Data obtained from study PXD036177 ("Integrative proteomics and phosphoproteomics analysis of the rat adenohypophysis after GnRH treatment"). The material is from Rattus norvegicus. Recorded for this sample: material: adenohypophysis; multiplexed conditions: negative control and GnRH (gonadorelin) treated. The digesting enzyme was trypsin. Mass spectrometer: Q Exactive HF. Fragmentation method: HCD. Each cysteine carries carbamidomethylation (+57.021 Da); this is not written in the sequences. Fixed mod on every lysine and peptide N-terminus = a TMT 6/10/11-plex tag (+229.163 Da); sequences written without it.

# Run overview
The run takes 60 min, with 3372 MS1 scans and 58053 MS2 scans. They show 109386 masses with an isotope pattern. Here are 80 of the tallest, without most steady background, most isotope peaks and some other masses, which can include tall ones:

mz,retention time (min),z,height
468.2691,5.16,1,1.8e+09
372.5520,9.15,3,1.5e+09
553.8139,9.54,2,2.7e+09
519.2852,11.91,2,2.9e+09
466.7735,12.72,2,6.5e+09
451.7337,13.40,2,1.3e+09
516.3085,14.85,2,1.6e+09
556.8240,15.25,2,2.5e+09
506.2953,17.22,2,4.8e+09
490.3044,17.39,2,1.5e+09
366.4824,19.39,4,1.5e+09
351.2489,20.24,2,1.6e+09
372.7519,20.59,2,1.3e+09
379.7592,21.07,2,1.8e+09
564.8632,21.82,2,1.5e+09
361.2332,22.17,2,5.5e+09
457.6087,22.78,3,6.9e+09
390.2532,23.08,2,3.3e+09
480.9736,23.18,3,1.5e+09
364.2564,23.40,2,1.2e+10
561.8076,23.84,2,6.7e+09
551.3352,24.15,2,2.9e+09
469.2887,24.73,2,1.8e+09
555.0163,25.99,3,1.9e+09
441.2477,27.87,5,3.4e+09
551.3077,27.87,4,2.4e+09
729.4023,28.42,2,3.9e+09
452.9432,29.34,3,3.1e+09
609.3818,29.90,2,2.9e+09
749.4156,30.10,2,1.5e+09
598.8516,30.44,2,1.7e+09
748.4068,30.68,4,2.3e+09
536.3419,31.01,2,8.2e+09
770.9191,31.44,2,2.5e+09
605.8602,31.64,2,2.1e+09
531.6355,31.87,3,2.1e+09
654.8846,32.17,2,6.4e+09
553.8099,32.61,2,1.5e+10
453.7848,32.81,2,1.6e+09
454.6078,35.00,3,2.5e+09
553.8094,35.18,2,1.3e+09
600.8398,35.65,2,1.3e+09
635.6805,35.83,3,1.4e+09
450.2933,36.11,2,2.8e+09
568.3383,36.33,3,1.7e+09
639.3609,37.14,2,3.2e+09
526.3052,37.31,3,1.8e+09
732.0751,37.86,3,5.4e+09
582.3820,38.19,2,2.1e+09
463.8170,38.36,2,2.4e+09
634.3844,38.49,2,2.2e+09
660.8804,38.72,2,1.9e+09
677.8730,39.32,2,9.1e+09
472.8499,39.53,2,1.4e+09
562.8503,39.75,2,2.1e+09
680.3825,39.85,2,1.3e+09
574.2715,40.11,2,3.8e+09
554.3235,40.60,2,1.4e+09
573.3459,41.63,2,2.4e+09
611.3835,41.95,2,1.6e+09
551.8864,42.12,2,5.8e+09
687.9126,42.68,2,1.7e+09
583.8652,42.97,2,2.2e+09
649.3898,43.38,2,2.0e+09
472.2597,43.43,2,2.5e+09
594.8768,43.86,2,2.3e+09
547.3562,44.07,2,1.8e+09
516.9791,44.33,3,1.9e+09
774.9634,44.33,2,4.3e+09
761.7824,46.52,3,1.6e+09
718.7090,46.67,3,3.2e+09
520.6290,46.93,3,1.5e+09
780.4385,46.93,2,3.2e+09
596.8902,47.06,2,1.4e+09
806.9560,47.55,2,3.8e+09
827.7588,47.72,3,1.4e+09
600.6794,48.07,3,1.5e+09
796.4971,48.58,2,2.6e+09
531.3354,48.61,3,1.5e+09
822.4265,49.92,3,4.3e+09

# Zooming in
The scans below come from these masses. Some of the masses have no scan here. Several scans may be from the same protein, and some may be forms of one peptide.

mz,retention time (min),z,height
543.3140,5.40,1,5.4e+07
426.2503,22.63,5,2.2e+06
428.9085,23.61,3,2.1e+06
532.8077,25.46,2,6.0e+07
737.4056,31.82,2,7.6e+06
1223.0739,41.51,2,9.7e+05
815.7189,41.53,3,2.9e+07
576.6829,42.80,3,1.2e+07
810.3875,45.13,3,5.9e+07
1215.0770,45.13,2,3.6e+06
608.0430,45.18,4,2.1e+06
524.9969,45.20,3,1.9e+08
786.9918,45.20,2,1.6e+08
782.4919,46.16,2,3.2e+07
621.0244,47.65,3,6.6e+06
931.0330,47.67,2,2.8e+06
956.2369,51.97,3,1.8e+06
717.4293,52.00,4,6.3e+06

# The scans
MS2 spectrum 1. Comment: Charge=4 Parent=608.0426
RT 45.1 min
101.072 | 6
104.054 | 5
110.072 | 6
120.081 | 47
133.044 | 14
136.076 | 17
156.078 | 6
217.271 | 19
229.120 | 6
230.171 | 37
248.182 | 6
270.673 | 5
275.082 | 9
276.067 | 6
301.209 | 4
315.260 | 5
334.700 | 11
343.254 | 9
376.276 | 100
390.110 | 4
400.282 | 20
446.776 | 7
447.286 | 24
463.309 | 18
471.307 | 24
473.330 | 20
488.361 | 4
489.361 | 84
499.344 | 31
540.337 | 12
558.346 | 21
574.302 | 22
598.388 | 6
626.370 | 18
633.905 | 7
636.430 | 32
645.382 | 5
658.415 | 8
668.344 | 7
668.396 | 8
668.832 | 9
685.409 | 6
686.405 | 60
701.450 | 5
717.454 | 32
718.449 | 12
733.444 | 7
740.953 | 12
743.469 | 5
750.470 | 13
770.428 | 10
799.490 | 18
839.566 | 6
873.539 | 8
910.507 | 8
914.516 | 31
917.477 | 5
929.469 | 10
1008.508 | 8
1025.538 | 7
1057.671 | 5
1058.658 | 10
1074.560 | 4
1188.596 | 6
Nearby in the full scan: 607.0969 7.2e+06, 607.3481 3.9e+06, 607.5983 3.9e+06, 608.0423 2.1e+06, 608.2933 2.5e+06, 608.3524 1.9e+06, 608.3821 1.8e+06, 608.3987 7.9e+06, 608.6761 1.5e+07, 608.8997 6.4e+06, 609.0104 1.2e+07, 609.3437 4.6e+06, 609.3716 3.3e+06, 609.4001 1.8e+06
Proposed peptides:
  NTEPVMDSDGSFFM(ox)YSK	0.55
  NTEPVM(ox)DSDGSFFMYSK	0.35
The peaks do not settle the modification site.
Protein: Ig gamma-2B chain C region (Igh-1a, P20761)
Peak identities for the first candidate:
101.072 | 6 "unassigned"
104.054 | 5 "immonium M"
110.072 | 6 "unassigned"
120.081 | 47 "immonium F"
133.044 | 14 "unassigned"
136.076 | 17 "immonium Y"
156.078 | 6 "unassigned"
217.271 | 19 "unassigned"
229.120 | 6 "unassigned"
230.171 | 37 "whole tag"
248.182 | 6 "unassigned"
270.673 | 5 "unassigned"
275.082 | 9 "unassigned"
276.067 | 6 "unassigned"
301.209 | 4 "unassigned"
315.260 | 5 "unassigned"
334.700 | 11 "unassigned"
343.254 | 9 "unassigned"
376.276 | 100 "y1"
390.110 | 4 "unassigned"
400.282 | 20 "unassigned"
446.776 | 7 "unassigned"
447.286 | 24 "unassigned"
463.309 | 18 "y2"
471.307 | 24 "unassigned"
473.330 | 20 "unassigned"
488.361 | 4 "unassigned"
489.361 | 84 "unassigned"
499.344 | 31 "unassigned"
540.337 | 12 "unassigned"
558.346 | 21 "unassigned"
574.302 | 22 "b3"
598.388 | 6 "unassigned"
626.370 | 18 "y3"
633.905 | 7 "unassigned"
636.430 | 32 "unassigned"
645.382 | 5 "unassigned"
658.415 | 8 "unassigned"
668.344 | 7 "unassigned"
668.396 | 8 "unassigned"
668.832 | 9 "unassigned"
685.409 | 6 "unassigned"
686.405 | 60 "unassigned"
701.450 | 5 "unassigned"
717.454 | 32 "unassigned"
718.449 | 12 "unassigned"
733.444 | 7 "unassigned"
740.953 | 12 "unassigned"
743.469 | 5 "unassigned"
750.470 | 13 "unassigned"
770.428 | 10 "b5"
799.490 | 18 "unassigned"
839.566 | 6 "unassigned"
873.539 | 8 "unassigned"
910.507 | 8 "unassigned"
914.516 | 31 "unassigned"
917.477 | 5 "unassigned"
929.469 | 10 "unassigned"
1008.508 | 8 "unassigned"
1025.538 | 7 "unassigned"
1057.671 | 5 "unassigned"
1058.658 | 10 "unassigned"
1074.560 | 4 "unassigned"
1188.596 | 6 "unassigned"
Another precursor seems to contribute: AVASQLDCNFLK (3+, m/z 608.68): 489.361: y2, 558.346: b4, 636.430: y3, 686.405: b5, 750.470: y4, 799.490: b6, 910.507: y5, 914.516: b7, 1188.596: b9

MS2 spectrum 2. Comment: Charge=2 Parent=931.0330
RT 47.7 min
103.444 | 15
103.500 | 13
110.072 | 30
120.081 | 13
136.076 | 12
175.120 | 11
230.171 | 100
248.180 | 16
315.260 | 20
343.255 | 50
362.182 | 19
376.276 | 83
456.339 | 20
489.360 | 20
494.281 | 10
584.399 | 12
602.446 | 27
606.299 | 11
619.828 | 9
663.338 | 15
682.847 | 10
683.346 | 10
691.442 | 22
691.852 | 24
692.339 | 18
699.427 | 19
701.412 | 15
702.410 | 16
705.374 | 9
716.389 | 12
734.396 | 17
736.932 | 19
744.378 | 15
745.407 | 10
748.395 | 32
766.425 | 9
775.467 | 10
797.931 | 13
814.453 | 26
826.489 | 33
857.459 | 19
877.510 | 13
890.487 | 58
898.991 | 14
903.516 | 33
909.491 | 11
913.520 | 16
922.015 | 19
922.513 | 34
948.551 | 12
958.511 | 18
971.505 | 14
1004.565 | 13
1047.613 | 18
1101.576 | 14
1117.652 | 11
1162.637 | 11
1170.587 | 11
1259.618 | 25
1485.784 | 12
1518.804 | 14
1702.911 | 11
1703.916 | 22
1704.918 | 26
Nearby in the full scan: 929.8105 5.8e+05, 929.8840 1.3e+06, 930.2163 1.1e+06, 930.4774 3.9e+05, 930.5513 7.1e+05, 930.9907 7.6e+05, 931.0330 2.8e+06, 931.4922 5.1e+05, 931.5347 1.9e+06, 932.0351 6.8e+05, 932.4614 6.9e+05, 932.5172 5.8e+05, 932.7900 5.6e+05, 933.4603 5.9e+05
Proposed peptides:
  ILQDDVACDIIK	0.99
Protein: KRR1 small subunit processome component (Krr1, A6IGI0)
Peak identities:
103.444 | 15 "unassigned"
103.500 | 13 "unassigned"
110.072 | 30 "unassigned"
120.081 | 13 "unassigned"
136.076 | 12 "unassigned"
175.120 | 11 "unassigned"
230.171 | 100 "whole tag"
248.180 | 16 "unassigned"
315.260 | 20 "a1"
343.255 | 50 "b1"
362.182 | 19 "unassigned"
376.276 | 83 "y1"
456.339 | 20 "b2"
489.360 | 20 "y2"
494.281 | 10 "unassigned"
584.399 | 12 "b3"
602.446 | 27 "y3"
606.299 | 11 "unassigned"
619.828 | 9 "unassigned"
663.338 | 15 "unassigned"
682.847 | 10 "unassigned"
683.346 | 10 "unassigned"
691.442 | 22 "unassigned"
691.852 | 24 "unassigned"
692.339 | 18 "unassigned"
699.427 | 19 "b4"
701.412 | 15 "unassigned"
702.410 | 16 "unassigned"
705.374 | 9 "unassigned"
716.389 | 12 "unassigned"
734.396 | 17 "unassigned"
736.932 | 19 "unassigned"
744.378 | 15 "unassigned"
745.407 | 10 "unassigned"
748.395 | 32 "unassigned"
766.425 | 9 "unassigned"
775.467 | 10 "unassigned"
797.931 | 13 "unassigned"
814.453 | 26 "b5"
826.489 | 33 "unassigned"
857.459 | 19 "unassigned"
877.510 | 13 "y5"
890.487 | 58 "unassigned"
898.991 | 14 "unassigned"
903.516 | 33 "unassigned"
909.491 | 11 "unassigned"
913.520 | 16 "b6"
922.015 | 19 "unassigned"
922.513 | 34 "precursor-NH3++"
948.551 | 12 "y6"
958.511 | 18 "unassigned"
971.505 | 14 "unassigned"
1004.565 | 13 "unassigned"
1047.613 | 18 "y7"
1101.576 | 14 "unassigned"
1117.652 | 11 "unassigned"
1162.637 | 11 "y8"
1170.587 | 11 "unassigned"
1259.618 | 25 "b9"
1485.784 | 12 "b11"
1518.804 | 14 "y11"
1702.911 | 11 "unassigned"
1703.916 | 22 "unassigned"
1704.918 | 26 "unassigned"

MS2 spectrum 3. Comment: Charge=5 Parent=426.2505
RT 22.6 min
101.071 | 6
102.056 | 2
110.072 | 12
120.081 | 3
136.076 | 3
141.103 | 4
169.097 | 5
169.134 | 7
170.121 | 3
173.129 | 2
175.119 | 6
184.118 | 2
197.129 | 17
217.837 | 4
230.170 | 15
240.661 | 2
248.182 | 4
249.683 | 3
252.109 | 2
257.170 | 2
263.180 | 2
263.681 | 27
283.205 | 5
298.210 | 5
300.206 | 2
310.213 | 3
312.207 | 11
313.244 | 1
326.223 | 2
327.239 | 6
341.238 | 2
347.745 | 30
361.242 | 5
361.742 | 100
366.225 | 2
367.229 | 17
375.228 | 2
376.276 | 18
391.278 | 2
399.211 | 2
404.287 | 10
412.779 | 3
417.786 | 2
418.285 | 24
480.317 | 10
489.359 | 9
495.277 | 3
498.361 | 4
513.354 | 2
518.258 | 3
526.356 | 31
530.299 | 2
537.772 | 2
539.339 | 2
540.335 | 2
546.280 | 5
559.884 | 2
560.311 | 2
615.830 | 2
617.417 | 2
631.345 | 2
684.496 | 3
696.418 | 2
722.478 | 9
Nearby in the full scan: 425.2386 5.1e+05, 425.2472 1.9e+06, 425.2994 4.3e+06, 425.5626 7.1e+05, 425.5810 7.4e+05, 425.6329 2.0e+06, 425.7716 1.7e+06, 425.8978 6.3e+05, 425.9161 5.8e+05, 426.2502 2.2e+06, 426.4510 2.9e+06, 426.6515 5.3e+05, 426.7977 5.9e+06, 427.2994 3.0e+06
Proposed peptides:
  HLISSLQNHNHQLK	0.90
Protein: E3 ubiquitin protein ligase (Rnf20, D3ZYQ9)
Peak identities:
101.071 | 6 "immonium Q"
102.056 | 2 "unassigned"
110.072 | 12 "immonium H"
120.081 | 3 "unassigned"
136.076 | 3 "unassigned"
141.103 | 4 "unassigned"
169.097 | 5 "unassigned"
169.134 | 7 "unassigned"
170.121 | 3 "unassigned"
173.129 | 2 "unassigned"
175.119 | 6 "unassigned"
184.118 | 2 "b1++"
197.129 | 17 "unassigned"
217.837 | 4 "unassigned"
230.170 | 15 "whole tag"
240.661 | 2 "b2++"
248.182 | 4 "unassigned"
249.683 | 3 "unassigned"
252.109 | 2 "unassigned"
257.170 | 2 "unassigned"
263.180 | 2 "unassigned"
263.681 | 27 "unassigned"
283.205 | 5 "unassigned"
298.210 | 5 "unassigned"
300.206 | 2 "unassigned"
310.213 | 3 "unassigned"
312.207 | 11 "unassigned"
313.244 | 1 "unassigned"
326.223 | 2 "unassigned"
327.239 | 6 "unassigned"
341.238 | 2 "unassigned"
347.745 | 30 "unassigned"
361.242 | 5 "unassigned"
361.742 | 100 "unassigned"
366.225 | 2 "unassigned"
367.229 | 17 "b1"
375.228 | 2 "b5-H2O++"
376.276 | 18 "y1"
391.278 | 2 "unassigned"
399.211 | 2 "unassigned"
404.287 | 10 "unassigned"
412.779 | 3 "unassigned"
417.786 | 2 "unassigned"
418.285 | 24 "unassigned"
480.317 | 10 "b2"
489.359 | 9 "y2"
495.277 | 3 "unassigned"
498.361 | 4 "unassigned"
513.354 | 2 "unassigned"
518.258 | 3 "unassigned"
526.356 | 31 "unassigned"
530.299 | 2 "unassigned"
537.772 | 2 "unassigned"
539.339 | 2 "unassigned"
540.335 | 2 "unassigned"
546.280 | 5 "unassigned"
559.884 | 2 "unassigned"
560.311 | 2 "y7++"
615.830 | 2 "y8-NH3++"
617.417 | 2 "y3"
631.345 | 2 "unassigned"
684.496 | 3 "unassigned"
696.418 | 2 "unassigned"
722.478 | 9 "unassigned"

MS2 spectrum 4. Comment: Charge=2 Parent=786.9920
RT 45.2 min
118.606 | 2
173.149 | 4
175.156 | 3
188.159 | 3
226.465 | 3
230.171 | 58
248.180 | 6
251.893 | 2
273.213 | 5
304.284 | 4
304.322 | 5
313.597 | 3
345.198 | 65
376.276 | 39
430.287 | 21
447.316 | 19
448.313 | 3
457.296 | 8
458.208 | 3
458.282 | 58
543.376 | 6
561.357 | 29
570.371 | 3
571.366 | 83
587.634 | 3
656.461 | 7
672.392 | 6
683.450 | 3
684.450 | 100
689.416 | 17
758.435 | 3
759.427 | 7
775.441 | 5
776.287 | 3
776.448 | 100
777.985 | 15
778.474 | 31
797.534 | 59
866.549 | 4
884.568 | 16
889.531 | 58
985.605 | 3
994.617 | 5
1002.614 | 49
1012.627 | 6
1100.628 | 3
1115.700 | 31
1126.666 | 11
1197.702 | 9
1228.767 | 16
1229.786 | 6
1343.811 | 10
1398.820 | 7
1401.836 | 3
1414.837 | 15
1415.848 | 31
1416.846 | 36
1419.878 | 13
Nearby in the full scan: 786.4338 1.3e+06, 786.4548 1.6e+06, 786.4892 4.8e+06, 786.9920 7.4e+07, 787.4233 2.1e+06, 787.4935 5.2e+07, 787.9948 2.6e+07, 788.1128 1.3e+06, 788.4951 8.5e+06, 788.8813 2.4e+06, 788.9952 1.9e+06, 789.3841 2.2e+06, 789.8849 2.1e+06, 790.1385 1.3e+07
Proposed peptides:
  DILLISQNAK	0.99
Protein: Ig gamma-2B chain C region (Igh-1a, P20761)
Peak identities:
118.606 | 2 "unassigned"
173.149 | 4 "unassigned"
175.156 | 3 "unassigned"
188.159 | 3 "unassigned"
226.465 | 3 "unassigned"
230.171 | 58 "whole tag"
248.180 | 6 "unassigned"
251.893 | 2 "unassigned"
273.213 | 5 "unassigned"
304.284 | 4 "unassigned"
304.322 | 5 "unassigned"
313.597 | 3 "unassigned"
345.198 | 65 "b1"
376.276 | 39 "y1"
430.287 | 21 "a2"
447.316 | 19 "y2"
448.313 | 3 "unassigned"
457.296 | 8 "unassigned"
458.208 | 3 "unassigned"
458.282 | 58 "b2"
543.376 | 6 "a3"
561.357 | 29 "y3"
570.371 | 3 "unassigned"
571.366 | 83 "b3"
587.634 | 3 "unassigned"
656.461 | 7 "unassigned"
672.392 | 6 "y4-NH3"
683.450 | 3 "unassigned"
684.450 | 100 "b4"
689.416 | 17 "y4"
758.435 | 3 "y5-H2O"
759.427 | 7 "y5-NH3"
775.441 | 5 "unassigned"
776.287 | 3 "unassigned"
776.448 | 100 "y5"
777.985 | 15 "precursor-H2O++"
778.474 | 31 "precursor-NH3++"
797.534 | 59 "b5"
866.549 | 4 "b6-H2O"
884.568 | 16 "b6"
889.531 | 58 "y6"
985.605 | 3 "unassigned"
994.617 | 5 "b7-H2O"
1002.614 | 49 "y7"
1012.627 | 6 "b7"
1100.628 | 3 "unassigned"
1115.700 | 31 "y8"
1126.666 | 11 "b8"
1197.702 | 9 "b9"
1228.767 | 16 "unassigned"
1229.786 | 6 "unassigned"
1343.811 | 10 "unassigned"
1398.820 | 7 "unassigned"
1401.836 | 3 "unassigned"
1414.837 | 15 "unassigned"
1415.848 | 31 "unassigned"
1416.846 | 36 "unassigned"
1419.878 | 13 "unassigned"

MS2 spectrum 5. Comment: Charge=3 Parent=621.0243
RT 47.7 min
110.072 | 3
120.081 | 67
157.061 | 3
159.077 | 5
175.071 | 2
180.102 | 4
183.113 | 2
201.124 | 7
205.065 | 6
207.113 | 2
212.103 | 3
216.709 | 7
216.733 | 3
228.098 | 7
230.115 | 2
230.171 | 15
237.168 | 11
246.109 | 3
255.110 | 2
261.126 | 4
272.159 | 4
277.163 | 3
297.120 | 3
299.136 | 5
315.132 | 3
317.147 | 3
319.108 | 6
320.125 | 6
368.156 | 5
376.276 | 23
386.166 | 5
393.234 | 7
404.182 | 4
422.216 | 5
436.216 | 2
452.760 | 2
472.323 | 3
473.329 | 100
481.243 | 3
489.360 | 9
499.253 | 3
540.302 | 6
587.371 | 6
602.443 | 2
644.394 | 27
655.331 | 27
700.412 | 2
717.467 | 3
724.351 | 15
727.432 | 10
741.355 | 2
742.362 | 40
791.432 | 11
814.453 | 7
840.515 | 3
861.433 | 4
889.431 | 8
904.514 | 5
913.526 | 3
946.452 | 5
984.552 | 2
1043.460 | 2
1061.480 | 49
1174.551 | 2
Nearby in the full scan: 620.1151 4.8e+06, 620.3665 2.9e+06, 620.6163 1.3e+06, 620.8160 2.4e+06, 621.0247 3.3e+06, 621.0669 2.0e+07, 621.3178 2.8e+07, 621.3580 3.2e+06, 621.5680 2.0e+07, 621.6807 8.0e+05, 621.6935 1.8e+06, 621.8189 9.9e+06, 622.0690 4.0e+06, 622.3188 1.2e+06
The same neutral mass as scan 2, in a different charge state and at about the same time. The peaks in common include that scan's b5, b6, y1, y2 and y3.
Proposed peptides:
  ILQDDVACDIIK	0.90
Protein: KRR1 small subunit processome component (Krr1, A6IGI0)
Peak identities:
110.072 | 3 "unassigned"
120.081 | 67 "unassigned"
157.061 | 3 "unassigned"
159.077 | 5 "unassigned"
175.071 | 2 "unassigned"
180.102 | 4 "unassigned"
183.113 | 2 "unassigned"
201.124 | 7 "unassigned"
205.065 | 6 "unassigned"
207.113 | 2 "unassigned"
212.103 | 3 "unassigned"
216.709 | 7 "unassigned"
216.733 | 3 "unassigned"
228.098 | 7 "unassigned"
230.115 | 2 "unassigned"
230.171 | 15 "whole tag"
237.168 | 11 "unassigned"
246.109 | 3 "unassigned"
255.110 | 2 "unassigned"
261.126 | 4 "unassigned"
272.159 | 4 "unassigned"
277.163 | 3 "unassigned"
297.120 | 3 "unassigned"
299.136 | 5 "unassigned"
315.132 | 3 "unassigned"
317.147 | 3 "unassigned"
319.108 | 6 "unassigned"
320.125 | 6 "unassigned"
368.156 | 5 "unassigned"
376.276 | 23 "y1"
386.166 | 5 "unassigned"
393.234 | 7 "unassigned"
404.182 | 4 "unassigned"
422.216 | 5 "unassigned"
436.216 | 2 "unassigned"
452.760 | 2 "unassigned"
472.323 | 3 "unassigned"
473.329 | 100 "unassigned"
481.243 | 3 "unassigned"
489.360 | 9 "y2"
499.253 | 3 "unassigned"
540.302 | 6 "unassigned"
587.371 | 6 "unassigned"
602.443 | 2 "y3"
644.394 | 27 "unassigned"
655.331 | 27 "unassigned"
700.412 | 2 "unassigned"
717.467 | 3 "y4"
724.351 | 15 "unassigned"
727.432 | 10 "unassigned"
741.355 | 2 "unassigned"
742.362 | 40 "unassigned"
791.432 | 11 "unassigned"
814.453 | 7 "b5"
840.515 | 3 "unassigned"
861.433 | 4 "unassigned"
889.431 | 8 "unassigned"
904.514 | 5 "unassigned"
913.526 | 3 "b6"
946.452 | 5 "unassigned"
984.552 | 2 "b7"
1043.460 | 2 "unassigned"
1061.480 | 49 "unassigned"
1174.551 | 2 "unassigned"
Another precursor seems to contribute: YFDSFGDLSSASAIM(ox)GNPK (4+, m/z 621.07): 473.329: y2, 540.302: b2, 587.371: y3, 644.394: y4, 655.331: b3, 742.362: b4, 791.432: y5, 889.431: b5, 904.514: y6, 946.452: b6, 1061.480: b7

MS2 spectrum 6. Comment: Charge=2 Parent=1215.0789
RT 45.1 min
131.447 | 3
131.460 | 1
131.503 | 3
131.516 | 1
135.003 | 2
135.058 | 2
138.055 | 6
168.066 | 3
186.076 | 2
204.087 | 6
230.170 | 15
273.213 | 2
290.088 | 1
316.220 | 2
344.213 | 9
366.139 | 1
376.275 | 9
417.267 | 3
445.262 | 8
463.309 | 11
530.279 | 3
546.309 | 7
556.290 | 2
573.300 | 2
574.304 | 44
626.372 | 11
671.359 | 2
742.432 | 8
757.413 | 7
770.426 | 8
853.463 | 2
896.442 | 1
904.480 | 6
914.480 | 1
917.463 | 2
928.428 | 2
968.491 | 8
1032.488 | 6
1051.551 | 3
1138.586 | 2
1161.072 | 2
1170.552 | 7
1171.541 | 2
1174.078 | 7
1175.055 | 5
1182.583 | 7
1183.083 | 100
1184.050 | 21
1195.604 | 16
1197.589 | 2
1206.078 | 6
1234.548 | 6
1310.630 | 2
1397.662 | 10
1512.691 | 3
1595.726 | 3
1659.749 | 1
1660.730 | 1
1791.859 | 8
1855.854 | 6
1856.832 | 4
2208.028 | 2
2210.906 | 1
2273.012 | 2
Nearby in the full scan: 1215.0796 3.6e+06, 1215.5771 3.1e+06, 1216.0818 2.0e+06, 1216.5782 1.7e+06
Proposed peptides:
  NTEPVM(ox)DSDGSFFMYSK	0.99
Protein: Ig gamma-2B chain C region (Igh-1a, P20761)
Peak identities:
131.447 | 3 "unassigned"
131.460 | 1 "unassigned"
131.503 | 3 "unassigned"
131.516 | 1 "unassigned"
135.003 | 2 "unassigned"
135.058 | 2 "unassigned"
138.055 | 6 "unassigned"
168.066 | 3 "unassigned"
186.076 | 2 "unassigned"
204.087 | 6 "unassigned"
230.170 | 15 "whole tag"
273.213 | 2 "unassigned"
290.088 | 1 "unassigned"
316.220 | 2 "a1"
344.213 | 9 "b1"
366.139 | 1 "unassigned"
376.275 | 9 "y1"
417.267 | 3 "a2"
445.262 | 8 "b2"
463.309 | 11 "y2"
530.279 | 3 "unassigned"
546.309 | 7 "a3"
556.290 | 2 "b3-H2O"
573.300 | 2 "unassigned"
574.304 | 44 "b3"
626.372 | 11 "y3"
671.359 | 2 "b4"
742.432 | 8 "a5"
757.413 | 7 "y4"
770.426 | 8 "b5"
853.463 | 2 "b6-CH4SO"
896.442 | 1 "unassigned"
904.480 | 6 "y5"
914.480 | 1 "unassigned"
917.463 | 2 "b6"
928.428 | 2 "y14++"
968.491 | 8 "b7-CH4SO"
1032.488 | 6 "b7"
1051.551 | 3 "y6"
1138.586 | 2 "y7"
1161.072 | 2 "unassigned"
1170.552 | 7 "b9-CH4SO"
1171.541 | 2 "unassigned"
1174.078 | 7 "unassigned"
1175.055 | 5 "unassigned"
1182.583 | 7 "unassigned"
1183.083 | 100 "precursor-CH4SO++"
1184.050 | 21 "unassigned"
1195.604 | 16 "y8"
1197.589 | 2 "unassigned"
1206.078 | 6 "precursor-H2O++"
1234.548 | 6 "b9"
1310.630 | 2 "y9"
1397.662 | 10 "y10"
1512.691 | 3 "y11"
1595.726 | 3 "y12-CH4SO"
1659.749 | 1 "unassigned"
1660.730 | 1 "unassigned"
1791.859 | 8 "y14-CH4SO"
1855.854 | 6 "y14"
1856.832 | 4 "unassigned"
2208.028 | 2 "unassigned"
2210.906 | 1 "unassigned"
2273.012 | 2 "unassigned"

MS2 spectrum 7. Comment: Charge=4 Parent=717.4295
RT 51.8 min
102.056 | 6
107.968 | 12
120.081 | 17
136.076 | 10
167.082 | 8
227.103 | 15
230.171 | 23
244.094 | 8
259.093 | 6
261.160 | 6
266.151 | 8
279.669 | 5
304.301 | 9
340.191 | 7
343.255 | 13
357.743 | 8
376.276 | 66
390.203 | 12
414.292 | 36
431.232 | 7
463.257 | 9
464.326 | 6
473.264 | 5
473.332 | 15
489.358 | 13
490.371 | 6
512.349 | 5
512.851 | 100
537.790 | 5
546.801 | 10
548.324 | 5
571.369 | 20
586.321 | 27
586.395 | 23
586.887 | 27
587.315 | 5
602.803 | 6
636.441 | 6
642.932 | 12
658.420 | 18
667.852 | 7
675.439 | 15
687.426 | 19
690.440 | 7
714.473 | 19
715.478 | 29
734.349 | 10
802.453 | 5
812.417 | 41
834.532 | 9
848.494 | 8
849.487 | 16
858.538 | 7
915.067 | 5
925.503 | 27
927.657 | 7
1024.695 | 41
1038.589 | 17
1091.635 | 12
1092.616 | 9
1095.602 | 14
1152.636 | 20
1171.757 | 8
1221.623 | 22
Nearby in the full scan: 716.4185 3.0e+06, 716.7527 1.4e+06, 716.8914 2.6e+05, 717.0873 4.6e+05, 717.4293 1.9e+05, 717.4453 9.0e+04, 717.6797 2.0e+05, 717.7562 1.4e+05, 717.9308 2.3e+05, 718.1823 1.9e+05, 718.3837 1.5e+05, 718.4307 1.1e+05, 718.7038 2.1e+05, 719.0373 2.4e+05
Proposed peptides:
  CPVPELLGGPSVFIFPPKPK	0.99
Protein: Ig gamma-2B chain C region (Igh-1a, P20761)
Peak identities:
102.056 | 6 "immonium E"
107.968 | 12 "unassigned"
120.081 | 17 "immonium F"
136.076 | 10 "unassigned"
167.082 | 8 "unassigned"
227.103 | 15 "int PE"
230.171 | 23 "whole tag"
244.094 | 8 "unassigned"
259.093 | 6 "unassigned"
261.160 | 6 "int FI"
266.151 | 8 "unassigned"
279.669 | 5 "unassigned"
304.301 | 9 "unassigned"
340.191 | 7 "int PEL"
343.255 | 13 "unassigned"
357.743 | 8 "unassigned"
376.276 | 66 "y1"
390.203 | 12 "b1"
414.292 | 36 "unassigned"
431.232 | 7 "int PSVF"
463.257 | 9 "unassigned"
464.326 | 6 "y4++"
473.264 | 5 "unassigned"
473.332 | 15 "y2"
489.358 | 13 "unassigned"
490.371 | 6 "unassigned"
512.349 | 5 "unassigned"
512.851 | 100 "y5++"
537.790 | 5 "unassigned"
546.801 | 10 "unassigned"
548.324 | 5 "unassigned"
571.369 | 20 "unassigned"
586.321 | 27 "b3"
586.395 | 23 "y6++"
586.887 | 27 "unassigned"
587.315 | 5 "unassigned"
602.803 | 6 "unassigned"
636.441 | 6 "unassigned"
642.932 | 12 "y7++"
658.420 | 18 "unassigned"
667.852 | 7 "unassigned"
675.439 | 15 "unassigned"
687.426 | 19 "unassigned"
690.440 | 7 "unassigned"
714.473 | 19 "unassigned"
715.478 | 29 "unassigned"
734.349 | 10 "unassigned"
802.453 | 5 "unassigned"
812.417 | 41 "b5"
834.532 | 9 "unassigned"
848.494 | 8 "unassigned"
849.487 | 16 "unassigned"
858.538 | 7 "unassigned"
915.067 | 5 "y13++"
925.503 | 27 "b6"
927.657 | 7 "y4"
1024.695 | 41 "y5"
1038.589 | 17 "b7"
1091.635 | 12 "unassigned"
1092.616 | 9 "unassigned"
1095.602 | 14 "b8"
1152.636 | 20 "b9"
1171.757 | 8 "y6"
1221.623 | 22 "unassigned"

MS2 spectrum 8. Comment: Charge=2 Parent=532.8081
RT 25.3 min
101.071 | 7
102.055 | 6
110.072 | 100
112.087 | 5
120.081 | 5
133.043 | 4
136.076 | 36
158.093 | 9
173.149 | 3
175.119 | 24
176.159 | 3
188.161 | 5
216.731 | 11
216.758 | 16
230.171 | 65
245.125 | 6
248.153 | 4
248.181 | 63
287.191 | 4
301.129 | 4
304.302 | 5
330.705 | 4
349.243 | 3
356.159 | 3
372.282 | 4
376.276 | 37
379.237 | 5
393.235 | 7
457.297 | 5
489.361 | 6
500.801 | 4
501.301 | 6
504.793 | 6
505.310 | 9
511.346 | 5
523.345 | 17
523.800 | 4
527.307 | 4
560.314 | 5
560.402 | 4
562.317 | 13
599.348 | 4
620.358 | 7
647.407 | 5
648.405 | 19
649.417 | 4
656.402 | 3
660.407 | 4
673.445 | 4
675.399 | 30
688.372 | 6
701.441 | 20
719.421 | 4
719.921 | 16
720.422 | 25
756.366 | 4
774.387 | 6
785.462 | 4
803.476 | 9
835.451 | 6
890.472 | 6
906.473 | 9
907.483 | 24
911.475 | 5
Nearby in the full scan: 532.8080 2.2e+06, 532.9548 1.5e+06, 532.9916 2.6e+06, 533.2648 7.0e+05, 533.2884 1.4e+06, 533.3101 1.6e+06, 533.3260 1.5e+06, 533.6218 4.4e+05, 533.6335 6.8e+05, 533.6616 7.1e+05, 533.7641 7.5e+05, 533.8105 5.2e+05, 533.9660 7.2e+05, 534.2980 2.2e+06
Proposed peptides:
  FQGLQSR	0.99
Protein: Isoform 2 of Plakophilin-2 (Pkp2, F1M7L9-2)
Peak identities:
101.071 | 7 "immonium Q"
102.055 | 6 "unassigned"
110.072 | 100 "unassigned"
112.087 | 5 "immonium R-NH3"
120.081 | 5 "immonium F"
133.043 | 4 "unassigned"
136.076 | 36 "unassigned"
158.093 | 9 "y1-NH3"
173.149 | 3 "unassigned"
175.119 | 24 "y1"
176.159 | 3 "unassigned"
188.161 | 5 "unassigned"
216.731 | 11 "unassigned"
216.758 | 16 "unassigned"
230.171 | 65 "whole tag"
245.125 | 6 "y2-NH3"
248.153 | 4 "unassigned"
248.181 | 63 "unassigned"
287.191 | 4 "unassigned"
301.129 | 4 "unassigned"
304.302 | 5 "unassigned"
330.705 | 4 "unassigned"
349.243 | 3 "a1"
356.159 | 3 "unassigned"
372.282 | 4 "unassigned"
376.276 | 37 "unassigned"
379.237 | 5 "unassigned"
393.235 | 7 "unassigned"
457.297 | 5 "unassigned"
489.361 | 6 "unassigned"
500.801 | 4 "unassigned"
501.301 | 6 "unassigned"
504.793 | 6 "unassigned"
505.310 | 9 "unassigned"
511.346 | 5 "unassigned"
523.345 | 17 "unassigned"
523.800 | 4 "precursor-H2O++"
527.307 | 4 "unassigned"
560.314 | 5 "y5"
560.402 | 4 "unassigned"
562.317 | 13 "b3"
599.348 | 4 "unassigned"
620.358 | 7 "unassigned"
647.407 | 5 "a4"
648.405 | 19 "unassigned"
649.417 | 4 "unassigned"
656.402 | 3 "unassigned"
660.407 | 4 "unassigned"
673.445 | 4 "unassigned"
675.399 | 30 "b4"
688.372 | 6 "y6"
701.441 | 20 "unassigned"
719.421 | 4 "unassigned"
719.921 | 16 "unassigned"
720.422 | 25 "unassigned"
756.366 | 4 "unassigned"
774.387 | 6 "unassigned"
785.462 | 4 "unassigned"
803.476 | 9 "unassigned"
835.451 | 6 "unassigned"
890.472 | 6 "unassigned"
906.473 | 9 "unassigned"
907.483 | 24 "unassigned"
911.475 | 5 "unassigned"

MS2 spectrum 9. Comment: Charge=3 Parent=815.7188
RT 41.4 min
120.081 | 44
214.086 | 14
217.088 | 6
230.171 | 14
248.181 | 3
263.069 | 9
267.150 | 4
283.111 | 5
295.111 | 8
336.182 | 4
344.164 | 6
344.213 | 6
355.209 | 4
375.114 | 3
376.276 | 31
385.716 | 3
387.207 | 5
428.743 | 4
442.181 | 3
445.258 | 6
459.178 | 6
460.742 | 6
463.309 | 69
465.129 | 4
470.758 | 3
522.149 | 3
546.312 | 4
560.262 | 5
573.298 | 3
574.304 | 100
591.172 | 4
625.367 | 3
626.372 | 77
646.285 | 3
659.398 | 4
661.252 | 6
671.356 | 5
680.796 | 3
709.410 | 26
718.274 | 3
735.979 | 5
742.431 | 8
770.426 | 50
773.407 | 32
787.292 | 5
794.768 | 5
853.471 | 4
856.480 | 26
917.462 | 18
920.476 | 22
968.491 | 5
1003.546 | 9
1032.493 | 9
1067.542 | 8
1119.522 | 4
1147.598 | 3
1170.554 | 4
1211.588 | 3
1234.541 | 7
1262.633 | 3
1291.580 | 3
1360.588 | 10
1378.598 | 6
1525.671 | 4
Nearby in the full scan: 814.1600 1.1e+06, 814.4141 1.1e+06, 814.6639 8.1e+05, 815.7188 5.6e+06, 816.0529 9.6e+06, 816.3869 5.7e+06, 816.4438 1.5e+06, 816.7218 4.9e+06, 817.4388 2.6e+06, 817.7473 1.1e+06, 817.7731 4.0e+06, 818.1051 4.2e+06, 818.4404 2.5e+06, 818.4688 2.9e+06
Relative to scan 6, the neutral mass is about 15.99 Da heavier. Recurring here: scan 6's b4, b5, b6, b7, b9, y1, y2 and y3. Shifted by that mass: that scan's y4 to 773.407, y5 to 920.476, y6 to 1067.542, y8 to 1211.588.
Proposed peptides:
  NTEPVM(ox)DSDGSFFM(ox)YSK	0.99
Protein: Ig gamma-2B chain C region (Igh-1a, P20761)
Peak identities:
120.081 | 44 "immonium F"
214.086 | 14 "unassigned"
217.088 | 6 "unassigned"
230.171 | 14 "whole tag"
248.181 | 3 "unassigned"
263.069 | 9 "int M(ox)D"
267.150 | 4 "unassigned"
283.111 | 5 "unassigned"
295.111 | 8 "int FM(ox)"
336.182 | 4 "unassigned"
344.164 | 6 "int PVM(ox)"
344.213 | 6 "b1"
355.209 | 4 "y4-CH4SO++"
375.114 | 3 "int DSDG"
376.276 | 31 "y1"
385.716 | 3 "unassigned"
387.207 | 5 "y4++"
428.743 | 4 "y5-CH4SO++"
442.181 | 3 "int FFM(ox)"
445.258 | 6 "b2"
459.178 | 6 "unassigned"
460.742 | 6 "y5++"
463.309 | 69 "y2"
465.129 | 4 "int M(ox)DSD"
470.758 | 3 "unassigned"
522.149 | 3 "unassigned"
546.312 | 4 "a3"
560.262 | 5 "unassigned"
573.298 | 3 "unassigned"
574.304 | 100 "b3"
591.172 | 4 "unassigned"
625.367 | 3 "unassigned"
626.372 | 77 "y3"
646.285 | 3 "unassigned"
659.398 | 4 "unassigned"
661.252 | 6 "int PVM(ox)DSD"
671.356 | 5 "b4"
680.796 | 3 "unassigned"
709.410 | 26 "y4-CH4SO"
718.274 | 3 "unassigned"
735.979 | 5 "unassigned"
742.431 | 8 "a5"
770.426 | 50 "b5"
773.407 | 32 "y4"
787.292 | 5 "unassigned"
794.768 | 5 "unassigned"
853.471 | 4 "unassigned"
856.480 | 26 "y5-CH4SO"
917.462 | 18 "b6"
920.476 | 22 "y5"
968.491 | 5 "b7-CH4SO"
1003.546 | 9 "y6-CH4SO"
1032.493 | 9 "b7"
1067.542 | 8 "y6"
1119.522 | 4 "b8"
1147.598 | 3 "y8-CH4SO"
1170.554 | 4 "b9-CH4SO"
1211.588 | 3 "y8"
1234.541 | 7 "b9"
1262.633 | 3 "y9-CH4SO"
1291.580 | 3 "b10"
1360.588 | 10 "b11-H2O"
1378.598 | 6 "b11"
1525.671 | 4 "b12"

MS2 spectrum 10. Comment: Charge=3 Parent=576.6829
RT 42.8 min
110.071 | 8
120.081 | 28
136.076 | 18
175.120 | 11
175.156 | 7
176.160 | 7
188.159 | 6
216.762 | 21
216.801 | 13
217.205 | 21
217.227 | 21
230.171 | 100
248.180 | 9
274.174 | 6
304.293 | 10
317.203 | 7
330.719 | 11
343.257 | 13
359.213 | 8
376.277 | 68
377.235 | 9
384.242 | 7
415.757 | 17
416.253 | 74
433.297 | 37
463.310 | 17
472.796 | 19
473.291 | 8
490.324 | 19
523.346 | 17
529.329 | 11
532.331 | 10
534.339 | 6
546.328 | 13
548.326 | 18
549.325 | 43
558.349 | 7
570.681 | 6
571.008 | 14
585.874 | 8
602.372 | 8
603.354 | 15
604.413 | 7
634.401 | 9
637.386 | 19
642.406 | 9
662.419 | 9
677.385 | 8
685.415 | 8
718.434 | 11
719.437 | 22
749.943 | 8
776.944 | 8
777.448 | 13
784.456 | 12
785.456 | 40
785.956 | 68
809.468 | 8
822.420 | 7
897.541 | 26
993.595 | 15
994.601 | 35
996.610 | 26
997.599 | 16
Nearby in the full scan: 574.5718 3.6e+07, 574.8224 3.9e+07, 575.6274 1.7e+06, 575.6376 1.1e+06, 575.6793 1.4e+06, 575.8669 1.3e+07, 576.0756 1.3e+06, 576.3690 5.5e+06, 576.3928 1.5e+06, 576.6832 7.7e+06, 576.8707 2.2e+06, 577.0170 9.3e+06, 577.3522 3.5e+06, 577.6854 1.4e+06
Proposed peptides:
  EKDLFNFK	0.99
Protein: E3 ubiquitin protein ligase (Rnf20, D3ZYQ9)
Peak identities:
110.071 | 8 "unassigned"
120.081 | 28 "immonium F"
136.076 | 18 "unassigned"
175.120 | 11 "unassigned"
175.156 | 7 "unassigned"
176.160 | 7 "unassigned"
188.159 | 6 "unassigned"
216.762 | 21 "unassigned"
216.801 | 13 "unassigned"
217.205 | 21 "unassigned"
217.227 | 21 "unassigned"
230.171 | 100 "whole tag"
248.180 | 9 "unassigned"
274.174 | 6 "unassigned"
304.293 | 10 "unassigned"
317.203 | 7 "unassigned"
330.719 | 11 "unassigned"
343.257 | 13 "unassigned"
359.213 | 8 "b1"
376.277 | 68 "y1"
377.235 | 9 "unassigned"
384.242 | 7 "unassigned"
415.757 | 17 "unassigned"
416.253 | 74 "b3++"
433.297 | 37 "unassigned"
463.310 | 17 "unassigned"
472.796 | 19 "b4++"
473.291 | 8 "unassigned"
490.324 | 19 "unassigned"
523.346 | 17 "y2"
529.329 | 11 "unassigned"
532.331 | 10 "unassigned"
534.339 | 6 "unassigned"
546.328 | 13 "b5++"
548.326 | 18 "unassigned"
549.325 | 43 "unassigned"
558.349 | 7 "unassigned"
570.681 | 6 "precursor-H2O+++"
571.008 | 14 "precursor-NH3+++"
585.874 | 8 "unassigned"
602.372 | 8 "unassigned"
603.354 | 15 "b6++"
604.413 | 7 "unassigned"
634.401 | 9 "unassigned"
637.386 | 19 "y3"
642.406 | 9 "unassigned"
662.419 | 9 "unassigned"
677.385 | 8 "unassigned"
685.415 | 8 "y7++"
718.434 | 11 "unassigned"
719.437 | 22 "unassigned"
749.943 | 8 "unassigned"
776.944 | 8 "unassigned"
777.448 | 13 "unassigned"
784.456 | 12 "y4"
785.456 | 40 "unassigned"
785.956 | 68 "unassigned"
809.468 | 8 "unassigned"
822.420 | 7 "unassigned"
897.541 | 26 "y5"
993.595 | 15 "unassigned"
994.601 | 35 "unassigned"
996.610 | 26 "unassigned"
997.599 | 16 "unassigned"

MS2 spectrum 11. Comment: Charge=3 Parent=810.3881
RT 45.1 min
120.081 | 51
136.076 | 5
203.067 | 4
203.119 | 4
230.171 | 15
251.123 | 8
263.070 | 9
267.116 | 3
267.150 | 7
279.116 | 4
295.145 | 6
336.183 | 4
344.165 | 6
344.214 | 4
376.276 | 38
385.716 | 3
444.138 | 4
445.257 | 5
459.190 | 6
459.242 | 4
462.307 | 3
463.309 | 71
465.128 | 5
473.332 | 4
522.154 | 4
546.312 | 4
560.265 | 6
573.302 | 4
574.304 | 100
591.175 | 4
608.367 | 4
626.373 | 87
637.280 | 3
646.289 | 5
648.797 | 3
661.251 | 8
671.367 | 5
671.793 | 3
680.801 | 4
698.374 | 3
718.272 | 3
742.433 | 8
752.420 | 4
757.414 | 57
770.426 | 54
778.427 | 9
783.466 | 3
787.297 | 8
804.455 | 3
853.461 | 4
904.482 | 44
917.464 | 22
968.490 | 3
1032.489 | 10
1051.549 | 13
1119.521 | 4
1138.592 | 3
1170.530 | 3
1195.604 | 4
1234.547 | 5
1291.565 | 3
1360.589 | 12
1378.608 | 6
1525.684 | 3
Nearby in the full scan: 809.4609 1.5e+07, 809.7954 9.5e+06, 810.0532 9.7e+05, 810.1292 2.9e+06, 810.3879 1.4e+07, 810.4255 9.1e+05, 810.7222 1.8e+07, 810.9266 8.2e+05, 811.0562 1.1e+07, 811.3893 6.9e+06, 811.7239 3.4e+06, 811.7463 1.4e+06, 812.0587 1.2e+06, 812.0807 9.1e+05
The same neutral mass as scan 6, in a different charge state and at about the same time. The peaks in common include that scan's y1, y2, y3, y4, y5, y6, y7 and y8.
Proposed peptides:
  NTEPVM(ox)DSDGSFFMYSK	0.99
Protein: Ig gamma-2B chain C region (Igh-1a, P20761)
Peak identities:
120.081 | 51 "immonium F"
136.076 | 5 "immonium Y"
203.067 | 4 "int DS"
203.119 | 4 "unassigned"
230.171 | 15 "whole tag"
251.123 | 8 "int FM-CO"
263.070 | 9 "int M(ox)D"
267.116 | 3 "unassigned"
267.150 | 7 "int FF-CO"
279.116 | 4 "int FM"
295.145 | 6 "int FF"
336.183 | 4 "unassigned"
344.165 | 6 "int PVM(ox)"
344.214 | 4 "b1"
376.276 | 38 "y1"
385.716 | 3 "unassigned"
444.138 | 4 "unassigned"
445.257 | 5 "b2"
459.190 | 6 "int PVM(ox)D"
459.242 | 4 "unassigned"
462.307 | 3 "unassigned"
463.309 | 71 "y2"
465.128 | 5 "int M(ox)DSD"
473.332 | 4 "unassigned"
522.154 | 4 "unassigned"
546.312 | 4 "a3"
560.265 | 6 "unassigned"
573.302 | 4 "unassigned"
574.304 | 100 "b3"
591.175 | 4 "unassigned"
608.367 | 4 "y3-H2O"
626.373 | 87 "y3"
637.280 | 3 "unassigned"
646.289 | 5 "unassigned"
648.797 | 3 "unassigned"
661.251 | 8 "int PVM(ox)DSD"
671.367 | 5 "unassigned"
671.793 | 3 "unassigned"
680.801 | 4 "unassigned"
698.374 | 3 "unassigned"
718.272 | 3 "unassigned"
742.433 | 8 "a5"
752.420 | 4 "b5-H2O"
757.414 | 57 "y4"
770.426 | 54 "b5"
778.427 | 9 "unassigned"
783.466 | 3 "unassigned"
787.297 | 8 "unassigned"
804.455 | 3 "unassigned"
853.461 | 4 "b6-CH4SO"
904.482 | 44 "y5"
917.464 | 22 "b6"
968.490 | 3 "b7-CH4SO"
1032.489 | 10 "b7"
1051.549 | 13 "y6"
1119.521 | 4 "b8"
1138.592 | 3 "y7"
1170.530 | 3 "unassigned"
1195.604 | 4 "y8"
1234.547 | 5 "b9"
1291.565 | 3 "b10"
1360.589 | 12 "b11-H2O"
1378.608 | 6 "b11"
1525.684 | 3 "b12"

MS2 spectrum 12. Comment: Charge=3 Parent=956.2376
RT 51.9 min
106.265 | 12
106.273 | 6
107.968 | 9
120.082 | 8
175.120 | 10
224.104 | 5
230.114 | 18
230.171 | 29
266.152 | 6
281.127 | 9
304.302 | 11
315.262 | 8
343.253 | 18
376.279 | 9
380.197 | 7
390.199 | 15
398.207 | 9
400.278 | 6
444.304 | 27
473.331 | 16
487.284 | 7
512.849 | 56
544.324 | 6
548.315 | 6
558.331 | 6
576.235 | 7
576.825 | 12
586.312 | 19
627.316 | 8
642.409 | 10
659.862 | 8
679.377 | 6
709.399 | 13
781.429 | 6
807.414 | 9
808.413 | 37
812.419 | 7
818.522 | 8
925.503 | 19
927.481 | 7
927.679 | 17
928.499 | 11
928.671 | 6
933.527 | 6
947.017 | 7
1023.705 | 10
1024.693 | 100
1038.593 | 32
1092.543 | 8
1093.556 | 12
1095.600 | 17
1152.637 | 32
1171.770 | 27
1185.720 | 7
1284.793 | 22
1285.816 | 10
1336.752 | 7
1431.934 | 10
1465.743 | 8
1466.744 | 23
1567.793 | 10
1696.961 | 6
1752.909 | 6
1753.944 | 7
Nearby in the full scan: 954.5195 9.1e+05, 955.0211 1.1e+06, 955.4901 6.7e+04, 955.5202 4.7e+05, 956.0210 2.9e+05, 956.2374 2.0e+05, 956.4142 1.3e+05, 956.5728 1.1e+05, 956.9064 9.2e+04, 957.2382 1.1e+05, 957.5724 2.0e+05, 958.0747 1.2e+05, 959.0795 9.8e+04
The same neutral mass as scan 7, at another charge and at about the same time. The peaks in common include that scan's b7, b8, b9, y1, y2, y5, y5++ and y6.
Proposed peptides:
  CPVPELLGGPSVFIFPPKPK	0.99
Protein: Ig gamma-2B chain C region (Igh-1a, P20761)
Peak identities:
106.265 | 12 "unassigned"
106.273 | 6 "unassigned"
107.968 | 9 "unassigned"
120.082 | 8 "immonium F"
175.120 | 10 "unassigned"
224.104 | 5 "unassigned"
230.114 | 18 "unassigned"
230.171 | 29 "whole tag"
266.152 | 6 "unassigned"
281.127 | 9 "unassigned"
304.302 | 11 "unassigned"
315.262 | 8 "unassigned"
343.253 | 18 "unassigned"
376.279 | 9 "y1"
380.197 | 7 "unassigned"
390.199 | 15 "b1"
398.207 | 9 "unassigned"
400.278 | 6 "unassigned"
444.304 | 27 "unassigned"
473.331 | 16 "y2"
487.284 | 7 "unassigned"
512.849 | 56 "y5++"
544.324 | 6 "unassigned"
548.315 | 6 "unassigned"
558.331 | 6 "a3"
576.235 | 7 "unassigned"
576.825 | 12 "unassigned"
586.312 | 19 "b3"
627.316 | 8 "unassigned"
642.409 | 10 "unassigned"
659.862 | 8 "unassigned"
679.377 | 6 "unassigned"
709.399 | 13 "unassigned"
781.429 | 6 "unassigned"
807.414 | 9 "unassigned"
808.413 | 37 "unassigned"
812.419 | 7 "b5"
818.522 | 8 "unassigned"
925.503 | 19 "b6"
927.481 | 7 "unassigned"
927.679 | 17 "unassigned"
928.499 | 11 "unassigned"
928.671 | 6 "unassigned"
933.527 | 6 "unassigned"
947.017 | 7 "unassigned"
1023.705 | 10 "unassigned"
1024.693 | 100 "y5"
1038.593 | 32 "b7"
1092.543 | 8 "unassigned"
1093.556 | 12 "unassigned"
1095.600 | 17 "b8"
1152.637 | 32 "b9"
1171.770 | 27 "y6"
1185.720 | 7 "unassigned"
1284.793 | 22 "unassigned"
1285.816 | 10 "unassigned"
1336.752 | 7 "unassigned"
1431.934 | 10 "y8"
1465.743 | 8 "unassigned"
1466.744 | 23 "unassigned"
1567.793 | 10 "unassigned"
1696.961 | 6 "unassigned"
1752.909 | 6 "unassigned"
1753.944 | 7 "unassigned"

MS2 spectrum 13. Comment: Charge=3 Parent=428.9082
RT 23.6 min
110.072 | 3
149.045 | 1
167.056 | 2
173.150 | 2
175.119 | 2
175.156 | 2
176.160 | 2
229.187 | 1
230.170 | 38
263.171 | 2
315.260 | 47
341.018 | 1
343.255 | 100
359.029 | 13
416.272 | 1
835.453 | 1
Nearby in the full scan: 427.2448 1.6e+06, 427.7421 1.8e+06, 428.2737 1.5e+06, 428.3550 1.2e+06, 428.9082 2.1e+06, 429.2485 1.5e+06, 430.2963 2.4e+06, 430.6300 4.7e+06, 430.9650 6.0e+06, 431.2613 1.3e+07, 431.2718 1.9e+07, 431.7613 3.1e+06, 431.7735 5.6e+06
Proposed peptides:
  VSHSLDELR	0.90
Protein: Alpha-catulin (Ctnnal1, D4A739)
Peak identities:
110.072 | 3 "immonium H"
149.045 | 1 "unassigned"
167.056 | 2 "unassigned"
173.150 | 2 "unassigned"
175.119 | 2 "y1"
175.156 | 2 "unassigned"
176.160 | 2 "unassigned"
229.187 | 1 "unassigned"
230.170 | 38 "whole tag"
263.171 | 2 "unassigned"
315.260 | 47 "unassigned"
341.018 | 1 "unassigned"
343.255 | 100 "unassigned"
359.029 | 13 "unassigned"
416.272 | 1 "b2"
835.453 | 1 "unassigned"

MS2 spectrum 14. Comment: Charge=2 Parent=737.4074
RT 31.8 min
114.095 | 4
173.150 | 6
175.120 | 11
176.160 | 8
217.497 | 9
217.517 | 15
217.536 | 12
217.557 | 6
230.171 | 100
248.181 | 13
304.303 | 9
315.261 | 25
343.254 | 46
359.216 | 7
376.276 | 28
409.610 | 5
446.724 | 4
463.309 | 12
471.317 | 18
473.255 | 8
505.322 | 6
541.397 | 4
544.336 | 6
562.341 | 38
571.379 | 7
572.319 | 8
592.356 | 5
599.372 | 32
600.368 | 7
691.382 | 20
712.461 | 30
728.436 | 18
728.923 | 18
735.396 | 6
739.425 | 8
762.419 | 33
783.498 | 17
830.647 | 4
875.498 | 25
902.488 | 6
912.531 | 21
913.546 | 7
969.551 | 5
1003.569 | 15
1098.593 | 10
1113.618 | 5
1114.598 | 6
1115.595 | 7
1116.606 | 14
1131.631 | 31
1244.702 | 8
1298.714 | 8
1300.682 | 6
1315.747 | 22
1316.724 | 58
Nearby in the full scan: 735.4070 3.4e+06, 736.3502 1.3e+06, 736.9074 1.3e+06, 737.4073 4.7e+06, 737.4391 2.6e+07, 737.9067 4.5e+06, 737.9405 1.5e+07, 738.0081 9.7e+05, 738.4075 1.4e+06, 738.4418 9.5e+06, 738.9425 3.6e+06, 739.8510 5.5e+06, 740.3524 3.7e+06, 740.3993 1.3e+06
Proposed peptides:
  ENVYFESK	0.90
Protein: Alpha-catulin (Ctnnal1, D4A739)
Peak identities:
114.095 | 4 "unassigned"
173.150 | 6 "unassigned"
175.120 | 11 "unassigned"
176.160 | 8 "unassigned"
217.497 | 9 "unassigned"
217.517 | 15 "unassigned"
217.536 | 12 "unassigned"
217.557 | 6 "unassigned"
230.171 | 100 "whole tag"
248.181 | 13 "unassigned"
304.303 | 9 "unassigned"
315.261 | 25 "unassigned"
343.254 | 46 "unassigned"
359.216 | 7 "b1"
376.276 | 28 "y1"
409.610 | 5 "unassigned"
446.724 | 4 "unassigned"
463.309 | 12 "y2"
471.317 | 18 "unassigned"
473.255 | 8 "b2"
505.322 | 6 "unassigned"
541.397 | 4 "unassigned"
544.336 | 6 "a3"
562.341 | 38 "unassigned"
571.379 | 7 "unassigned"
572.319 | 8 "b3"
592.356 | 5 "y3"
599.372 | 32 "unassigned"
600.368 | 7 "unassigned"
691.382 | 20 "unassigned"
712.461 | 30 "unassigned"
728.436 | 18 "unassigned"
728.923 | 18 "unassigned"
735.396 | 6 "b4"
739.425 | 8 "y4"
762.419 | 33 "unassigned"
783.498 | 17 "unassigned"
830.647 | 4 "unassigned"
875.498 | 25 "unassigned"
902.488 | 6 "y5"
912.531 | 21 "unassigned"
913.546 | 7 "unassigned"
969.551 | 5 "unassigned"
1003.569 | 15 "unassigned"
1098.593 | 10 "unassigned"
1113.618 | 5 "unassigned"
1114.598 | 6 "unassigned"
1115.595 | 7 "y7"
1116.606 | 14 "unassigned"
1131.631 | 31 "unassigned"
1244.702 | 8 "unassigned"
1298.714 | 8 "unassigned"
1300.682 | 6 "unassigned"
1315.747 | 22 "unassigned"
1316.724 | 58 "unassigned"
Another precursor seems to contribute: IQQIAEGEK (2+, m/z 737.44): 471.317: b2, 505.322: y2, 562.341: y3, 599.372: b3, 691.382: y4, 712.461: b4, 762.419: y5, 783.498: b5, 1003.569: y7, 1131.631: y8

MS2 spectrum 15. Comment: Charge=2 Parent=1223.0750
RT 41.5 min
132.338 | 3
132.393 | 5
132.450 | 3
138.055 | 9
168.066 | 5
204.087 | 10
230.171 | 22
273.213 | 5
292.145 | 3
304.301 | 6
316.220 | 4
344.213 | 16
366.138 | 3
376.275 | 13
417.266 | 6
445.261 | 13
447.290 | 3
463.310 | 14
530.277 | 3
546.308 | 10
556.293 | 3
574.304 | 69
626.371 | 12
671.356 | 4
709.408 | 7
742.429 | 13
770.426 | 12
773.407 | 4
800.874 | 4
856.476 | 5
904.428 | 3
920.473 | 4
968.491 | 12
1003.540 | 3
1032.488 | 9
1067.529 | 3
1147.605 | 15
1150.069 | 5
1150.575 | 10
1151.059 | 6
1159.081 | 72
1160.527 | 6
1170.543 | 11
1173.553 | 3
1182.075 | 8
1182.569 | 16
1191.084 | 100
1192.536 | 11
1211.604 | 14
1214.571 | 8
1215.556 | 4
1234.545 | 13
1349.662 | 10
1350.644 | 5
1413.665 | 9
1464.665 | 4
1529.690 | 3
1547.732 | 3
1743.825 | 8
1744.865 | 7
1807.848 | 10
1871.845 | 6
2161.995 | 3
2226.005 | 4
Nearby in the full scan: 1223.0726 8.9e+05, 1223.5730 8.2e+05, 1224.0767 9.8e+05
Same neutral mass as scan 9, at another charge and at about the same time. Shared peaks include scan 9's b7, b9, y1, y2, y3, y4, y5 and y8.
Proposed peptides:
  NTEPVM(ox)DSDGSFFM(ox)YSK	0.99
Protein: Ig gamma-2B chain C region (Igh-1a, P20761)
Peak identities:
132.338 | 3 "unassigned"
132.393 | 5 "unassigned"
132.450 | 3 "unassigned"
138.055 | 9 "unassigned"
168.066 | 5 "unassigned"
204.087 | 10 "unassigned"
230.171 | 22 "whole tag"
273.213 | 5 "unassigned"
292.145 | 3 "unassigned"
304.301 | 6 "unassigned"
316.220 | 4 "a1"
344.213 | 16 "b1"
366.138 | 3 "unassigned"
376.275 | 13 "y1"
417.266 | 6 "a2"
445.261 | 13 "b2"
447.290 | 3 "unassigned"
463.310 | 14 "y2"
530.277 | 3 "unassigned"
546.308 | 10 "a3"
556.293 | 3 "b3-H2O"
574.304 | 69 "b3"
626.371 | 12 "y3"
671.356 | 4 "b4"
709.408 | 7 "y4-CH4SO"
742.429 | 13 "a5"
770.426 | 12 "b5"
773.407 | 4 "y4"
800.874 | 4 "unassigned"
856.476 | 5 "y5-CH4SO"
904.428 | 3 "unassigned"
920.473 | 4 "y5"
968.491 | 12 "b7-CH4SO"
1003.540 | 3 "y6-CH4SO"
1032.488 | 9 "b7"
1067.529 | 3 "unassigned"
1147.605 | 15 "y8-CH4SO"
1150.069 | 5 "unassigned"
1150.575 | 10 "unassigned"
1151.059 | 6 "unassigned"
1159.081 | 72 "unassigned"
1160.527 | 6 "unassigned"
1170.543 | 11 "b9-CH4SO"
1173.553 | 3 "unassigned"
1182.075 | 8 "unassigned"
1182.569 | 16 "unassigned"
1191.084 | 100 "unassigned"
1192.536 | 11 "unassigned"
1211.604 | 14 "y8"
1214.571 | 8 "unassigned"
1215.556 | 4 "unassigned"
1234.545 | 13 "b9"
1349.662 | 10 "y10-CH4SO"
1350.644 | 5 "unassigned"
1413.665 | 9 "y10"
1464.665 | 4 "unassigned"
1529.690 | 3 "unassigned"
1547.732 | 3 "unassigned"
1743.825 | 8 "unassigned"
1744.865 | 7 "unassigned"
1807.848 | 10 "y14-CH4SO"
1871.845 | 6 "y14"
2161.995 | 3 "unassigned"
2226.005 | 4 "unassigned"

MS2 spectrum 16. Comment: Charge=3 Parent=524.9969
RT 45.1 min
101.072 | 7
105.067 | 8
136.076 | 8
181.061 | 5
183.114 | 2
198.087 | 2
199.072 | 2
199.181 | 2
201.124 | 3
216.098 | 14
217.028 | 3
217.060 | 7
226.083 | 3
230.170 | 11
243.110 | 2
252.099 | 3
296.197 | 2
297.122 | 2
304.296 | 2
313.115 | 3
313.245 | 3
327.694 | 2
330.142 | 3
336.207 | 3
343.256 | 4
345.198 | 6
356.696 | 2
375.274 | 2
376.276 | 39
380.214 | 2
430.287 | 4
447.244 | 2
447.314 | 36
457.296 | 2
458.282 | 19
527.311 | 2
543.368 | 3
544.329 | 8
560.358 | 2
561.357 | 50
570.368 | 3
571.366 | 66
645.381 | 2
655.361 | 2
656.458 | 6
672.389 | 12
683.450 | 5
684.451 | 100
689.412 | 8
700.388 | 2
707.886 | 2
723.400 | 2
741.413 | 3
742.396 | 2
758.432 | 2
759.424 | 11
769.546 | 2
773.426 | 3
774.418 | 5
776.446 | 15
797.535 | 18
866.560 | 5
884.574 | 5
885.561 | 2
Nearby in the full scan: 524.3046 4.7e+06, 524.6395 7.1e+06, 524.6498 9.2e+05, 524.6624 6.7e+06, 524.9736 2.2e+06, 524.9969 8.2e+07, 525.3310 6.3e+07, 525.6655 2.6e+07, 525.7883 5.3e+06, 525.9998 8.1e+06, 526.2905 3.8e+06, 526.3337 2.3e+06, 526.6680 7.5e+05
Same neutral mass as scan 4, at another charge and at about the same time. Shared peaks include scan 4's b4, b5, b6, y1, y2, y3, y4 and y5.
Proposed peptides:
  DILLISQNAK	0.99
Protein: Ig gamma-2B chain C region (Igh-1a, P20761)
Peak identities:
101.072 | 7 "immonium Q"
105.067 | 8 "unassigned"
136.076 | 8 "unassigned"
181.061 | 5 "unassigned"
183.114 | 2 "int IS-H2O"
198.087 | 2 "int SQ-H2O"
199.072 | 2 "unassigned"
199.181 | 2 "unassigned"
201.124 | 3 "int IS"
216.098 | 14 "int SQ"
217.028 | 3 "unassigned"
217.060 | 7 "unassigned"
226.083 | 3 "unassigned"
230.170 | 11 "whole tag"
243.110 | 2 "int QN"
252.099 | 3 "unassigned"
296.197 | 2 "unassigned"
297.122 | 2 "unassigned"
304.296 | 2 "unassigned"
313.115 | 3 "unassigned"
313.245 | 3 "unassigned"
327.694 | 2 "unassigned"
330.142 | 3 "int SQN"
336.207 | 3 "unassigned"
343.256 | 4 "unassigned"
345.198 | 6 "b1"
356.696 | 2 "unassigned"
375.274 | 2 "unassigned"
376.276 | 39 "y1"
380.214 | 2 "y5-NH3++"
430.287 | 4 "a2"
447.244 | 2 "unassigned"
447.314 | 36 "y2"
457.296 | 2 "unassigned"
458.282 | 19 "b2"
527.311 | 2 "unassigned"
543.368 | 3 "a3"
544.329 | 8 "y3-NH3"
560.358 | 2 "unassigned"
561.357 | 50 "y3"
570.368 | 3 "unassigned"
571.366 | 66 "b3"
645.381 | 2 "unassigned"
655.361 | 2 "unassigned"
656.458 | 6 "a4"
672.389 | 12 "y4-NH3"
683.450 | 5 "unassigned"
684.451 | 100 "b4"
689.412 | 8 "y4"
700.388 | 2 "unassigned"
707.886 | 2 "unassigned"
723.400 | 2 "unassigned"
741.413 | 3 "unassigned"
742.396 | 2 "unassigned"
758.432 | 2 "y5-H2O"
759.424 | 11 "y5-NH3"
769.546 | 2 "unassigned"
773.426 | 3 "unassigned"
774.418 | 5 "unassigned"
776.446 | 15 "y5"
797.535 | 18 "b5"
866.560 | 5 "b6-H2O"
884.574 | 5 "b6"
885.561 | 2 "unassigned"

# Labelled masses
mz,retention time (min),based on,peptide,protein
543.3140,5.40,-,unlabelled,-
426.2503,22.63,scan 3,HLISSLQNHNHQLK,Rnf20
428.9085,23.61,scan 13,VSHSLDELR,Ctnnal1
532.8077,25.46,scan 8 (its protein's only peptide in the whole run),FQGLQSR,Pkp2 (rests on one peptide)
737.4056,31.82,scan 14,ENVYFESK,Ctnnal1
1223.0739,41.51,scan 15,NTEPVM(ox)DSDGSFFM(ox)YSK,Igh-1a
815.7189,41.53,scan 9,NTEPVM(ox)DSDGSFFM(ox)YSK,Igh-1a
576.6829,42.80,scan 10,EKDLFNFK,Rnf20
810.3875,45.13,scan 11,NTEPVM(ox)DSDGSFFMYSK,Igh-1a
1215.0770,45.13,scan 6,NTEPVM(ox)DSDGSFFMYSK,Igh-1a
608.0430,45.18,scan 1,NTEPVMDSDGSFFM(ox)YSK (site uncertain),Igh-1a
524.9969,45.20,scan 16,DILLISQNAK,Igh-1a
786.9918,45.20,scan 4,DILLISQNAK,Igh-1a
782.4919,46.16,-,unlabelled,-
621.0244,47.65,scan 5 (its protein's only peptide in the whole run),ILQDDVACDIIK,Krr1 (rests on one peptide)
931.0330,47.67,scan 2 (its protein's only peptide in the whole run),ILQDDVACDIIK,Krr1 (rests on one peptide)
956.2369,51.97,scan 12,CPVPELLGGPSVFIFPPKPK,Igh-1a
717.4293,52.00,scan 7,CPVPELLGGPSVFIFPPKPK,Igh-1a

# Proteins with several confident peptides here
- Scans 1, 4, 6, 7, 9, 11, 12, 15 and 16: 3 peptides of Ig gamma-2B chain C region (Igh-1a, P20761). These scans cover residues 115-144 and 279-295 of its 333 residues.
- Scans 3 and 10: 2 peptides of E3 ubiquitin protein ligase (Rnf20, D3ZYQ9). These scans cover residues 478-491 and 871-878 of its 973 residues.
- Scans 13 and 14: 2 peptides of Alpha-catulin (Ctnnal1, D4A739). These scans cover residues 307-314 and 385-393 of its 731 residues.